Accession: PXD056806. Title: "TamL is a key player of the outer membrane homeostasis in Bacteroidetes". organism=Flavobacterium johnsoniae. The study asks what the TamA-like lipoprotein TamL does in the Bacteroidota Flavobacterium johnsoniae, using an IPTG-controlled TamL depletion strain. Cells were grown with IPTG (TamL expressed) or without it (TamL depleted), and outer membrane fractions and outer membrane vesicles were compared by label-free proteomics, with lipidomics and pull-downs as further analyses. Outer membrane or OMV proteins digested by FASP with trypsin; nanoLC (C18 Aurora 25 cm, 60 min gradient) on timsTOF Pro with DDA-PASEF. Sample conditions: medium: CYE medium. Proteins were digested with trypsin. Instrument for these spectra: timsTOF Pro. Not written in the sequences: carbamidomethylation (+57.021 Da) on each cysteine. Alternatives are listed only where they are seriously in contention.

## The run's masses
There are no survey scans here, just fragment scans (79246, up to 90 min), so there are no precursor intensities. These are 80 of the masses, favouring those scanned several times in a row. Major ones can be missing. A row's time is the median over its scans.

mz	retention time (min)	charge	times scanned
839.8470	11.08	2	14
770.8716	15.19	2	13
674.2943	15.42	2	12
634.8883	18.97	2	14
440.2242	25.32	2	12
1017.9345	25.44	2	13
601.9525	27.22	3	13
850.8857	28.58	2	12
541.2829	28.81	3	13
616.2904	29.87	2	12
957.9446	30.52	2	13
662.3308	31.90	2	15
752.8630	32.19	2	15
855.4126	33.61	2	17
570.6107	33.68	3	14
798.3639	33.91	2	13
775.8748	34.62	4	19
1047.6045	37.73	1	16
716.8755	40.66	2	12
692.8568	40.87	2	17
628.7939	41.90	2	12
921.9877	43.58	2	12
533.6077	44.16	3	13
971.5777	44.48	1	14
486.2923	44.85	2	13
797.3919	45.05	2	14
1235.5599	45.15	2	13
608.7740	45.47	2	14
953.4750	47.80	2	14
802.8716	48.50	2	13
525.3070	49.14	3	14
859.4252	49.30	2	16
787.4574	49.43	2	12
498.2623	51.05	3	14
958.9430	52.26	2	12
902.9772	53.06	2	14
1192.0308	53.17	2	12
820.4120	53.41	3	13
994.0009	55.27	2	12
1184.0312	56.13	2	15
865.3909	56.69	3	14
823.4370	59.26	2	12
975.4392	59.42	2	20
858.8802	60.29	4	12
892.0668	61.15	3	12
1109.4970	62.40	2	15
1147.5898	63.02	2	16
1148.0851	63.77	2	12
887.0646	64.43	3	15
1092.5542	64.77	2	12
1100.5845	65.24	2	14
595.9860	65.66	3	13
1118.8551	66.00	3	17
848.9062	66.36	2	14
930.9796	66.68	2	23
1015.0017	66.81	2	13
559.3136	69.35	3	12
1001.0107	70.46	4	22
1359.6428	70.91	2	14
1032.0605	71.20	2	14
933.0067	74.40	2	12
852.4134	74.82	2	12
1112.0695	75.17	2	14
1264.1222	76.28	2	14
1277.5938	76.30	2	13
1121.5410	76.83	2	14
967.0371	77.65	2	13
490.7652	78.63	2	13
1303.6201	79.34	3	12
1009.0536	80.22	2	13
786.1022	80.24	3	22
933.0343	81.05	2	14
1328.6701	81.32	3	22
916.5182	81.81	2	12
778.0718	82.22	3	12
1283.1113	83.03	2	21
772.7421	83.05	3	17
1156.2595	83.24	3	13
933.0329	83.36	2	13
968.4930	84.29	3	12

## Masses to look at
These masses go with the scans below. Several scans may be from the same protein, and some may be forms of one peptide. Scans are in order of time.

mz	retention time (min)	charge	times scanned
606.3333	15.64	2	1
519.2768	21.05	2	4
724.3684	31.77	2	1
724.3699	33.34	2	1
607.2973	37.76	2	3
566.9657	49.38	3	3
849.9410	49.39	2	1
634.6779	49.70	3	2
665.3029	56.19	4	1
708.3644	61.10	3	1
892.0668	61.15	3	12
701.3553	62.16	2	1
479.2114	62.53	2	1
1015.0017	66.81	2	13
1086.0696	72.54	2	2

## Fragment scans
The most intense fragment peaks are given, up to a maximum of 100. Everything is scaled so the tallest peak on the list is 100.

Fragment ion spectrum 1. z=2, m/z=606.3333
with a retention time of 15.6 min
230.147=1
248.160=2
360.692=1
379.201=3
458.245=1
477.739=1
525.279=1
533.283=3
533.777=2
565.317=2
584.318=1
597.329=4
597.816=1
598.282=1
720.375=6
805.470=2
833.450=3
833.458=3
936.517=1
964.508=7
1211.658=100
Assignments:
248.16,y2 +TK
379.20,y3 +M
720.38,b6
360.69,b6++
833.46,b7 +I
964.51,b8 +M
533.28,b9++ +T
230.15,y2-H2O
565.32,b5-H2O
805.47,a7
597.33,p-H2O++
597.82,p-NH3++
1211.66,p
Putative IDs:
  REPISHIMTK | 0.90
From: CBS domain-containing protein (SAMN05444388_101878, A0A1M5HIM7)

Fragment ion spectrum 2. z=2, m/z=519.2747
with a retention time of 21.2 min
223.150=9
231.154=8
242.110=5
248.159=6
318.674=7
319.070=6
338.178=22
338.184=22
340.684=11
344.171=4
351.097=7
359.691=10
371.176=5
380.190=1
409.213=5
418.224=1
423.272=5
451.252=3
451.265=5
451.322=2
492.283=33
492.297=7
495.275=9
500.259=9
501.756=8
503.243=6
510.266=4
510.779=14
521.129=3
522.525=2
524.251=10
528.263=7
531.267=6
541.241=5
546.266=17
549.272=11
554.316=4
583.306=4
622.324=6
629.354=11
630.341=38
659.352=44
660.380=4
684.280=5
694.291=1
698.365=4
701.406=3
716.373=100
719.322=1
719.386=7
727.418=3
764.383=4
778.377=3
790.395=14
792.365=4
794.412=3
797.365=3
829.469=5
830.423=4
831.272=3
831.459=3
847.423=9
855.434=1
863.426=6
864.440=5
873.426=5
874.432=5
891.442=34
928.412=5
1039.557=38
Compared with scan 1, this peptide measures about 174.12 Da lighter. The peaks in common include that scan's y2. Shifted by that mass: that scan's b6 to 546.27 (b5 here), b7 to 659.35 (b6 here), b8 to 790.40 (b7 here).
Assignments:
248.16,y2 +TK
492.28,y4 +IM
629.35,y5 +H
716.37,y6 +S
829.47,y7 +I
409.21,b4
546.27,b5 +H
659.35,b6 +I
790.40,b7 +M
891.44,b8 +T
698.37,y6-H2O
528.26,b5-H2O
873.43,b8-H2O
510.27,p-H2O++
338.18,internal ISH
451.27,internal ISHI
874.43,b8-H2O isotope
Putative IDs:
  [Glu->pyro-Glu]-EPISHIMTK | 0.70
From: CBS domain-containing protein (SAMN05444388_101878, A0A1M5HIM7), if the peptide is right

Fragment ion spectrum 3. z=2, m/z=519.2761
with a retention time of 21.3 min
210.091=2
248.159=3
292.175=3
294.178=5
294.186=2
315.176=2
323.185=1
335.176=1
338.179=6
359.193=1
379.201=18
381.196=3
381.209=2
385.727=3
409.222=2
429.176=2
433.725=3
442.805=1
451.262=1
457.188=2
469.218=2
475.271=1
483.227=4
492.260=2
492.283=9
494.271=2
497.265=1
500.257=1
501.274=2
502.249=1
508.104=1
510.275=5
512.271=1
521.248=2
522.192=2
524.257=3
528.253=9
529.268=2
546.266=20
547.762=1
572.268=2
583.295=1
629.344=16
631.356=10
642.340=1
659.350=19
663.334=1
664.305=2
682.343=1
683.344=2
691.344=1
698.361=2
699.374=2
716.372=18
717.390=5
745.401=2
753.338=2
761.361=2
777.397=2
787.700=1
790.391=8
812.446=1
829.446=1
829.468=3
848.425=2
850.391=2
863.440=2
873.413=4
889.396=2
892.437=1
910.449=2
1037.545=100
Compared with scan 1, the neutral mass is about 174.11 Da lighter. Shared peaks include that scan's y2 and y3. Shifted by that mass: scan 1's b6 to 546.27 (b5 here), b7 to 659.35 (b6 here), b8 to 790.39 (b7 here).
Assignments:
248.16,y2 +TK
379.20,y3 +M
492.28,y4 +I
629.34,y5 +H
315.18,y5++
716.37,y6 +S
829.47,y7 +I
546.27,b5
659.35,b6 +I
790.39,b7 +M
698.36,y6-H2O
528.25,b5-H2O
294.18,a3
631.36,a6
510.28,p-H2O++
1037.55,p
338.18,internal ISH
Putative IDs:
  [Glu->pyro-Glu]-EPISHIMTK | 0.75
From: CBS domain-containing protein (SAMN05444388_101878, A0A1M5HIM7), if the peptide is right

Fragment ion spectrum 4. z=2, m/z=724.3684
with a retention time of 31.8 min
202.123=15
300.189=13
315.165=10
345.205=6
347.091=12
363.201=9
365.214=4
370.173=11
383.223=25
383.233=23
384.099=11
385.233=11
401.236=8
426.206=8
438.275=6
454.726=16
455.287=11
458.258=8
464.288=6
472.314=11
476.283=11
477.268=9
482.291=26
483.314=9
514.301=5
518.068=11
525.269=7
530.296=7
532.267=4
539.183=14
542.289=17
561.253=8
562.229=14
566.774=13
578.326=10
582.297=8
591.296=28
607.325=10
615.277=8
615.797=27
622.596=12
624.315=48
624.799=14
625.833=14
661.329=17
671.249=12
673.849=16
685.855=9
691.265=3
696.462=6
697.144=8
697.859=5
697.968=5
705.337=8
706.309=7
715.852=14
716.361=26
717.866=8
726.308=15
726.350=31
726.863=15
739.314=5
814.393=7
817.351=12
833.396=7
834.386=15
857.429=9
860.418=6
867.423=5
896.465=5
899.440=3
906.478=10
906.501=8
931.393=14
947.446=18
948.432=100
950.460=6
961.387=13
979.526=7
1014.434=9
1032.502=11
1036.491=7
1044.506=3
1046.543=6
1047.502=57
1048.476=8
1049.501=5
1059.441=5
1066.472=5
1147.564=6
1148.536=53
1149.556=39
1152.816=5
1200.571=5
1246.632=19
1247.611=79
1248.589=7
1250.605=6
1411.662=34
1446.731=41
Assignments:
591.30,y5
705.34,y6 +N
834.39,y7 +Q[Deamidated]
948.43,y8 +N
1047.50,y9 +V
1148.54,y10 +T
1247.61,y11 +V
624.32,y11++
673.85,y12++ +V
300.19,b3 +TVV
401.24,b4 +T
857.43,b8
1200.57,b11 +DDL
458.26,y4-H2O
817.35,y7-NH3
931.39,y8-NH3
615.80,y11-NH3++
383.23,b4-H2O
482.29,b5-H2O
715.85,p-NH3++
315.17,internal TVN
Putative IDs:
  TVVTVNQ[Deamidated]NDDLTK | 0.50
  TVVTVNQN[Deamidated]DDLTK | 0.40
  TVVTVN[Deamidated]QNDDLTK | 0.10
From: CBS domain-containing protein (SAMN05444388_101878, A0A1M5HIM7)

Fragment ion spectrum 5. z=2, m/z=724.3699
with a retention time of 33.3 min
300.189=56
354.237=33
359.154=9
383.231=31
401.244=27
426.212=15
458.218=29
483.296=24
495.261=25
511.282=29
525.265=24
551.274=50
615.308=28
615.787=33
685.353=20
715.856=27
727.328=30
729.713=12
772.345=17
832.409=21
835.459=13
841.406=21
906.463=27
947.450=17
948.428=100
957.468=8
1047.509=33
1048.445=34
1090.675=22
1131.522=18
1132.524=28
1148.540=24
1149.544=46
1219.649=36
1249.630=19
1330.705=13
Assignments:
948.43,y8
1047.51,y9 +V
1148.54,y10 +T
300.19,b3 +TVV
401.24,b4 +T
1131.52,y10-NH3
615.31,y11-H2O++
615.79,y11-NH3++
383.23,b4-H2O
715.86,p-NH3++
Putative IDs:
  TVVTVN[Deamidated]QNDDLTK | 0.20
  TVVTVNQN[Deamidated]DDLTK | 0.20
  TVVTVNQ[Deamidated]NDDLTK | 0.15
From: CBS domain-containing protein (SAMN05444388_101878, A0A1M5HIM7), if the peptide is right

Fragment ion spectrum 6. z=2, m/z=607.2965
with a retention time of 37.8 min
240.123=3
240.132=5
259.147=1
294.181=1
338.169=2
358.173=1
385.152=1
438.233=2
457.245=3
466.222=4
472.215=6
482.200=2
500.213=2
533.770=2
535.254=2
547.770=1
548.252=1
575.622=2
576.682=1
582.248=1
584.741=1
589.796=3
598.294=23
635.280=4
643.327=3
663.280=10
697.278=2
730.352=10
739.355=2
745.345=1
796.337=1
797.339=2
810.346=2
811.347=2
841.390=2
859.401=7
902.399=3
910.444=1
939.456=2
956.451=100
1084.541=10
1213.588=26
Assignments:
294.18,y2 +FK
457.25,y3 +Y
643.33,y4 +W
730.35,y5 +S
859.40,y6 +E
956.45,y7 +P
1084.54,y8 +K
841.39,y6-H2O
533.77,y8-H2O++
240.13,b2-H2O
338.17,b3-NH3
466.22,b4-H2O
902.40,b7-H2O
598.29,p-H2O++
1213.59,p
500.21,internal PESW
663.28,internal PESWY
810.35,internal PESWYF
811.35,internal PESWYF isotope
Putative IDs:
  EKPESWYFK | 0.99
From: Outer membrane protein beta-barrel domain-containing protein (Fjoh_1311, A5FKD0)

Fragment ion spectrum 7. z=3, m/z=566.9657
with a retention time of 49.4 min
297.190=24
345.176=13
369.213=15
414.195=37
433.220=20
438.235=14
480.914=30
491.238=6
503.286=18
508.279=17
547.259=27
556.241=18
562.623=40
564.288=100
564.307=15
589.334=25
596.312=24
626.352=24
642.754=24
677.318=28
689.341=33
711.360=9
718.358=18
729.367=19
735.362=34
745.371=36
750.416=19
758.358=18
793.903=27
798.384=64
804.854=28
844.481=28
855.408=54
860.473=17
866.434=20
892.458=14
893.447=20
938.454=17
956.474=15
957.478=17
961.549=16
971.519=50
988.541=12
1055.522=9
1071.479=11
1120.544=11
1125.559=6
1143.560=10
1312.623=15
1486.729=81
Assignments:
564.29,y5
711.36,y6 +F
798.38,y7 +S
855.41,y8 +G
956.47,y9 +T
1055.52,y10 +V
1486.73,y14
844.48,b8
988.54,b10 +GS
689.34,b14++
547.26,y5-NH3
938.45,y9-H2O
735.36,y14-NH3++
626.35,b6-H2O
971.52,b10-NH3
345.18,internal SEK
957.48,y9 isotope
Putative IDs:
  LVSEKSVTGSFGQGFR | 0.99
From: Outer membrane protein beta-barrel domain-containing protein (Fjoh_1311, A5FKD0)

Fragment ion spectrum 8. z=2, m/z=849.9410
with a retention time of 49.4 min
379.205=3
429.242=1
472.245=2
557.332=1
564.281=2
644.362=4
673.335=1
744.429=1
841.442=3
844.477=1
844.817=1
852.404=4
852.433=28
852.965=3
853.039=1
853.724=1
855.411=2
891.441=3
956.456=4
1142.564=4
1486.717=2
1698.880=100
The same neutral mass as scan 7, in a different charge state and at about the same time. The peaks in common include that scan's b8, y5, y8, y9 and y14.
Assignments:
379.21,y3 +GFR
564.28,y5 +GQ
855.41,y8 +GSF
956.46,y9 +T
1142.56,y11 +SV
1486.72,y14 +SEK
429.24,b4
557.33,b5 +K
644.36,b6 +S
844.48,b8 +VT
841.44,p-NH3++
1698.88,p
Putative IDs:
  LVSEKSVTGSFGQGFR | 0.99
From: Outer membrane protein beta-barrel domain-containing protein (Fjoh_1311, A5FKD0)

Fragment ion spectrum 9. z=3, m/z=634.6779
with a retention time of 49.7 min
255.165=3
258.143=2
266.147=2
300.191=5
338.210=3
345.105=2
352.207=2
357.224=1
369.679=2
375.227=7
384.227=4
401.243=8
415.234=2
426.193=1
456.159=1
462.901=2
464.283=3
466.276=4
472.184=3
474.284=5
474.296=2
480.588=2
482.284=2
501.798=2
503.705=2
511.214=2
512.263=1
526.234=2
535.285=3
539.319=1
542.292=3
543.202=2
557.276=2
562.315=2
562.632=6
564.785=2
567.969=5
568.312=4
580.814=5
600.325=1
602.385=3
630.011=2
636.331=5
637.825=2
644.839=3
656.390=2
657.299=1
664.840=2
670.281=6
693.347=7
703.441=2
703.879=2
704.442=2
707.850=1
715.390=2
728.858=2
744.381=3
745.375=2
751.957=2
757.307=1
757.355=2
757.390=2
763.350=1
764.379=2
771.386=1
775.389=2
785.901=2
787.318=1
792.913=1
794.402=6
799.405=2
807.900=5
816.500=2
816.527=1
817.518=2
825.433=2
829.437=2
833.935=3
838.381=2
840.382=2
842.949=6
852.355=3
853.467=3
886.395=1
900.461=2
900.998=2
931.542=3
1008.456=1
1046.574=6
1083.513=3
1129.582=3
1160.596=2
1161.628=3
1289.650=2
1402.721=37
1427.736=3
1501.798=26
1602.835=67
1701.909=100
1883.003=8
Assignments:
375.23,y3 +VEK
474.30,y4 +V
602.39,y5 +K
703.44,y6 +T
816.53,y7 +L
931.54,y8 +D
466.28,y8++
1046.57,y9 +D
1160.60,y10 +N
580.81,y10++
644.84,y11++ +Q
1402.72,y12 +N
1501.80,y13 +V
1602.84,y14 +T
1701.91,y15 +V
901.00,y16++ +V
300.19,b3 +TVV
401.24,b4 +T
258.14,y2-H2O
636.33,y11-NH3++
693.35,y12-NH3++
792.91,y14-H2O++
842.95,y15-NH3++
345.11,internal NDD
Putative IDs:
  TVVTVNQNDDLTKVVEK | 0.99
From: CBS domain-containing protein (SAMN05444388_101878, A0A1M5HIM7)

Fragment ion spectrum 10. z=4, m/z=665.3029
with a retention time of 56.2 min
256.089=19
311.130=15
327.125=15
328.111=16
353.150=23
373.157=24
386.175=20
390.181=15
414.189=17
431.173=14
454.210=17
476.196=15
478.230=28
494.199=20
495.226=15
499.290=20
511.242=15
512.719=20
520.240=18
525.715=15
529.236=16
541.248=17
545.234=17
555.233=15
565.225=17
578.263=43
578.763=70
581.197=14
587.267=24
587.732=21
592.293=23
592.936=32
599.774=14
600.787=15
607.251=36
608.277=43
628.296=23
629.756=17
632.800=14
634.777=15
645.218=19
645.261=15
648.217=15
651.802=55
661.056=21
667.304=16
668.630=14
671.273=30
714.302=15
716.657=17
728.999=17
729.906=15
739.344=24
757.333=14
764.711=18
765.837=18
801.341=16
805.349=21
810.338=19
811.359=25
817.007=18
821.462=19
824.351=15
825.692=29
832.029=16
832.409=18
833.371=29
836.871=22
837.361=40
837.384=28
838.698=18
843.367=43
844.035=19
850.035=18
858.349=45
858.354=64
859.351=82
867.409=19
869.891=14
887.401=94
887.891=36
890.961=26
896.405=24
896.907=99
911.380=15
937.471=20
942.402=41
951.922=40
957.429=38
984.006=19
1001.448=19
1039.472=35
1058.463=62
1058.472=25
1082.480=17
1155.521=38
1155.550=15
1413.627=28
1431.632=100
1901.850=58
Assignments:
607.25,y5
801.34,y7 +GH
858.35,y8 +G
957.43,y9 +V
1058.47,y10 +T
1155.52,y11 +P
578.26,y11++
651.80,y12++ +F
1431.63,y13 +E
896.41,y17++
478.23,b5
739.34,b7 +FN
867.41,b8 +Q
1039.47,b10 +TA
1413.63,y13-H2O
836.87,y16-H2O++
837.36,y16-NH3++
887.40,y17-H2O++
887.89,y17-NH3++
1901.85,y18-H2O
951.92,y18-NH3++
1082.48,y20-NH3++
661.06,p-NH3++++
390.18,internal FNQ
Putative IDs:
  LGGSYFNQTASTEFPTVGGHDAMDR | 0.99
From: Outer membrane protein beta-barrel domain-containing protein (Fjoh_1311, A5FKD0)

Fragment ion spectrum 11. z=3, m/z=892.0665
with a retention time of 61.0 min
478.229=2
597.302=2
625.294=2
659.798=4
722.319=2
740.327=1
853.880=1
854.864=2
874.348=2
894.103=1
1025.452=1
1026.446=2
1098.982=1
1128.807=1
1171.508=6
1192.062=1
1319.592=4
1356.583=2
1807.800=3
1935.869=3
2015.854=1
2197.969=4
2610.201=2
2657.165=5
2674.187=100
Relative to scan 10, this peptide measures about 16.00 Da heavier. The peaks in common include scan 10's b5. Moved by the same mass, divided by the ion's charge: that scan's y8 to 874.35, y11 to 1171.51, y12++ to 659.80.
Assignments:
874.35,y8
1171.51,y11 +PTV
659.80,y12++ +F
853.88,y16++
1807.80,y17 +T
1935.87,y18 +Q
1025.45,y19++ +N
1098.98,y20++ +F
478.23,b5
625.29,b6 +F
1356.58,b13
722.32,b7-NH3
597.30,a6
2674.19,p
Putative IDs:
  LGGSYFNQTASTEFPTVGGHDAM[Oxidation]DR | 0.90
From: Outer membrane protein beta-barrel domain-containing protein (Fjoh_1311, A5FKD0)

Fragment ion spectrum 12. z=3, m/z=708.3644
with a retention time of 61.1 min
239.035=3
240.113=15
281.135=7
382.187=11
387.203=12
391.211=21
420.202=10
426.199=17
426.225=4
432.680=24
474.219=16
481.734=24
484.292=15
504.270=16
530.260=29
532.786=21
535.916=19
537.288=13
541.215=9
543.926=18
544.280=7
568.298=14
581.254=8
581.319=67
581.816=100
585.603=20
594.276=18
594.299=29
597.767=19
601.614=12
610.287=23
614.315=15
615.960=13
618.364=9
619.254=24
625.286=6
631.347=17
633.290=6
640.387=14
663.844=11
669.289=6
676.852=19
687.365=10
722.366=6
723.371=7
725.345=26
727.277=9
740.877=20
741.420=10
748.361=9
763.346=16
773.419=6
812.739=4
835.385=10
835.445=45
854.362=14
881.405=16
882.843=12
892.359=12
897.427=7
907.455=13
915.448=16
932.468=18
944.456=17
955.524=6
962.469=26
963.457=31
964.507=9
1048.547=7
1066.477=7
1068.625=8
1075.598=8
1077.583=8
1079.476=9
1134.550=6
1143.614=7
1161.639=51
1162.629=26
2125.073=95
Assignments:
544.28,y4
532.79,y10++
1161.64,y11 +P
581.32,y11++
932.47,y18++
748.36,b7
962.47,b9 +DV
481.73,b9++
530.26,b10++ +P
676.85,b13++ +IT[Dehydrated]P
740.88,b15++ +AG
915.45,b18++ +VYS
426.23,y8-NH3++
1143.61,y11-H2O
723.37,y14-NH3++
944.46,b9-H2O
Putative IDs:
  KMAQTTSDVPIT[Dehydrated]PAGVYSFK | 0.35
From: Outer membrane protein beta-barrel domain-containing protein (Fjoh_1311, A5FKD0), if the peptide is right

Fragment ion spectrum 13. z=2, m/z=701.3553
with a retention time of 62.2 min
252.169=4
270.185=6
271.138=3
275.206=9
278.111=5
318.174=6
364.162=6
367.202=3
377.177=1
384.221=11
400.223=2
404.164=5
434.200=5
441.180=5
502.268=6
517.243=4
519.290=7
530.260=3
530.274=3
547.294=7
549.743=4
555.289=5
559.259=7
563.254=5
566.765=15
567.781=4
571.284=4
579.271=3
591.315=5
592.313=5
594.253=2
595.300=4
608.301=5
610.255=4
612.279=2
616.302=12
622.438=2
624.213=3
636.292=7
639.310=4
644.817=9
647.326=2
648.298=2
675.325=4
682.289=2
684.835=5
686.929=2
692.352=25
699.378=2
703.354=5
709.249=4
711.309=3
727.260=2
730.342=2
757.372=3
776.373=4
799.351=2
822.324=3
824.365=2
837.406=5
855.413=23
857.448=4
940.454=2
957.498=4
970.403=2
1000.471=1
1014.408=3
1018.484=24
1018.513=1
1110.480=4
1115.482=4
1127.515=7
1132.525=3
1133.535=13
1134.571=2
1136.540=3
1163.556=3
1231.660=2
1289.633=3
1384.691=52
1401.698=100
Assignments:
275.21,y2 +KK
591.32,y5 +SND
692.35,y6 +T
855.41,y7 +Y
1018.48,y8 +Y
1132.53,y9 +N
566.77,y9++
616.30,y10++ +V
644.82,y11++ +G
270.19,b3 +LGV
384.22,b4 +N
547.29,b5 +Y
1127.52,b10
675.33,y6-NH3
837.41,y7-H2O
1000.47,y8-H2O
1115.48,y9-NH3
636.29,y11-NH3++
252.17,b3-H2O
367.20,b4-NH3
530.26,b5-NH3
1110.48,b10-NH3
519.29,a5
1401.70,p
271.14,internal GVN
434.20,internal GVNY
441.18,internal NYY
Putative IDs:
  LGVNYYTSNDKK | 0.99
From: Outer membrane protein beta-barrel domain-containing protein (Fjoh_1311, A5FKD0)

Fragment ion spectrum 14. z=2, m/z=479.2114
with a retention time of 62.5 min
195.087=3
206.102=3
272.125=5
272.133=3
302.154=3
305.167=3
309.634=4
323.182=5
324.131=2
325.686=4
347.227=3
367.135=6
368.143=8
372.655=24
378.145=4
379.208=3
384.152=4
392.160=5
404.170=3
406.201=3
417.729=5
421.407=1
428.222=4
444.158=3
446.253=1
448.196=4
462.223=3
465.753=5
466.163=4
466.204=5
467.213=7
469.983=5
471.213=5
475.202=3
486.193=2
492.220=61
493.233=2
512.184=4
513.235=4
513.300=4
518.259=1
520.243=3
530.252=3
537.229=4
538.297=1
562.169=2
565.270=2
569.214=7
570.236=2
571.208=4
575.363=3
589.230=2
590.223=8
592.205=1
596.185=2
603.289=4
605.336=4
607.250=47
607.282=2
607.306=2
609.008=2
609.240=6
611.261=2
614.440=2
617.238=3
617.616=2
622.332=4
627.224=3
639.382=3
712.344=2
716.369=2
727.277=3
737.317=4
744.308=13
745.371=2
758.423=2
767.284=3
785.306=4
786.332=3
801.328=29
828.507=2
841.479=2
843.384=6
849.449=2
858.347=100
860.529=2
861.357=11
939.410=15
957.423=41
Relative to scan 10, this peptide measures about 1700.77 Da lighter. Shared peaks include that scan's y5, y7 and y8.
Assignments:
492.22,y4
607.25,y5 +D
744.31,y6 +H
372.66,y6++
801.33,y7 +G
858.35,y8 +G
466.20,b5
392.16,b8++ +AMD
272.13,y2-H2O
475.20,y4-NH3
589.23,y5-H2O
590.22,y5-NH3
727.28,y6-NH3
448.20,b5-H2O
957.42,p
195.09,internal GH
324.13,internal HDA
367.14,internal GGHD
Putative IDs:
  VGGHDAMDR | 0.99
From: Outer membrane protein beta-barrel domain-containing protein (Fjoh_1311, A5FKD0)

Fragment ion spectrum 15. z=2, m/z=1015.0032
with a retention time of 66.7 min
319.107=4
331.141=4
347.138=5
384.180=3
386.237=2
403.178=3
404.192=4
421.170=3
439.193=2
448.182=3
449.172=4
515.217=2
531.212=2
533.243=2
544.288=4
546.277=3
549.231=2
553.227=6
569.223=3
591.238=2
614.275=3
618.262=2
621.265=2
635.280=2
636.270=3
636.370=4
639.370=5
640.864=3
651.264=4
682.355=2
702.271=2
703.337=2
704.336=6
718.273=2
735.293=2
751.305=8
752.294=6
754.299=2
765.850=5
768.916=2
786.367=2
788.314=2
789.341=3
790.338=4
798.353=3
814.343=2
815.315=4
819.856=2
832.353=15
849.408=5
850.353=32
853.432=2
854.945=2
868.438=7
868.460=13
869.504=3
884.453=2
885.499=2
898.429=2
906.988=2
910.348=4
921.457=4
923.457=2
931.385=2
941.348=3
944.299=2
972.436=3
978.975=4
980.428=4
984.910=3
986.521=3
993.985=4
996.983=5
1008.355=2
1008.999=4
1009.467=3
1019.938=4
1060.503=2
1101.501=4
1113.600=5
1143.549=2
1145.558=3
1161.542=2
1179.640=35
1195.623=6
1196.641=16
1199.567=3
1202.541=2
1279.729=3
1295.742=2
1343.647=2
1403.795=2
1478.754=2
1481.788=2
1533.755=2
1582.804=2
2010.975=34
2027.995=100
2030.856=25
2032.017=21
Assignments:
868.46,y8
1179.64,y11 +PIT
347.14,b3 +M[Oxidation]AQ
448.18,b4 +T
549.23,b5 +T
636.27,b6 +S
751.31,b7 +D
850.35,b8 +V
1060.50,b10 +PI
1161.54,b11 +T
682.36,y6-H2O
618.26,b6-H2O
786.37,b8-CH4SO
832.35,b8-H2O
1143.55,b11-H2O
Putative IDs:
  M[Oxidation]AQTTSDVPITPAGVYSFK | 0.90
From: Outer membrane protein beta-barrel domain-containing protein (Fjoh_1311, A5FKD0)

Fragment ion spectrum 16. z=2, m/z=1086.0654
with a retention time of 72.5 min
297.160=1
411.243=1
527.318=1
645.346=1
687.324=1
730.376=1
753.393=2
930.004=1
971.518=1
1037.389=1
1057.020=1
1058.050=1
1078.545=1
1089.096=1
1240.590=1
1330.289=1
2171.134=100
Assignments:
730.38,y12++
527.32,b5
297.16,b3-H2O
2171.13,p
Putative IDs:
  NVTIVNAELDQLKDLDNTR | 0.60
From: Type VI secretion system contractile sheath protein TssC (SAMN05444388_104317, A0A1M6UNL6), if the peptide is right

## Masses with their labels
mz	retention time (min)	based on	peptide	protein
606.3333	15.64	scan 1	REPISHIMTK	CBS domain-containing protein (A0A1M5HIM7)
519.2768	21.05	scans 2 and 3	[Glu->pyro-Glu]-EPISHIMTK (uncertain)	CBS domain-containing protein (A0A1M5HIM7), if the peptide is right
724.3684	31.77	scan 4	TVVTVNQ[Deamidated]NDDLTK (site uncertain)	CBS domain-containing protein (A0A1M5HIM7)
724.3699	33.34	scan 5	TVVTVN[Deamidated]QNDDLTK (only a guess)	CBS domain-containing protein (A0A1M5HIM7), if the peptide is right
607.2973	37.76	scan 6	EKPESWYFK	Outer membrane protein beta-barrel domain-containing protein (A5FKD0)
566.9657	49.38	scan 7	LVSEKSVTGSFGQGFR	Outer membrane protein beta-barrel domain-containing protein (A5FKD0)
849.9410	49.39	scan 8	LVSEKSVTGSFGQGFR	Outer membrane protein beta-barrel domain-containing protein (A5FKD0)
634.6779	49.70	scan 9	TVVTVNQNDDLTKVVEK	CBS domain-containing protein (A0A1M5HIM7)
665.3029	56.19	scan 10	LGGSYFNQTASTEFPTVGGHDAMDR	Outer membrane protein beta-barrel domain-containing protein (A5FKD0)
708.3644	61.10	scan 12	KMAQTTSDVPIT[Dehydrated]PAGVYSFK (only a guess)	Outer membrane protein beta-barrel domain-containing protein (A5FKD0), if the peptide is right
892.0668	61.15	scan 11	LGGSYFNQTASTEFPTVGGHDAM[Oxidation]DR	Outer membrane protein beta-barrel domain-containing protein (A5FKD0)
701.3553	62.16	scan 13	LGVNYYTSNDKK	Outer membrane protein beta-barrel domain-containing protein (A5FKD0)
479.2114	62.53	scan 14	VGGHDAMDR	Outer membrane protein beta-barrel domain-containing protein (A5FKD0)
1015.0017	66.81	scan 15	M[Oxidation]AQTTSDVPITPAGVYSFK	Outer membrane protein beta-barrel domain-containing protein (A5FKD0)
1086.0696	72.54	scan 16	NVTIVNAELDQLKDLDNTR (uncertain)	Type VI secretion system contractile sheath protein TssC (A0A1M6UNL6), if the peptide is right

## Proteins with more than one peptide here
- Scans 1, 4 and 9: 3 peptides of CBS domain-containing protein (SAMN05444388_101878, A0A1M5HIM7). These scans cover residues 4-30 of its 139 residues. Scans 2, 3 and 5 may belong here too.
- Scans 6, 7, 8, 10, 11, 13, 14 and 15: 6 peptides of Outer membrane protein beta-barrel domain-containing protein (Fjoh_1311, A5FKD0). These scans cover residues 25-58, 65-80 and 97-127 of its 308 residues. Scan 12 may belong here too.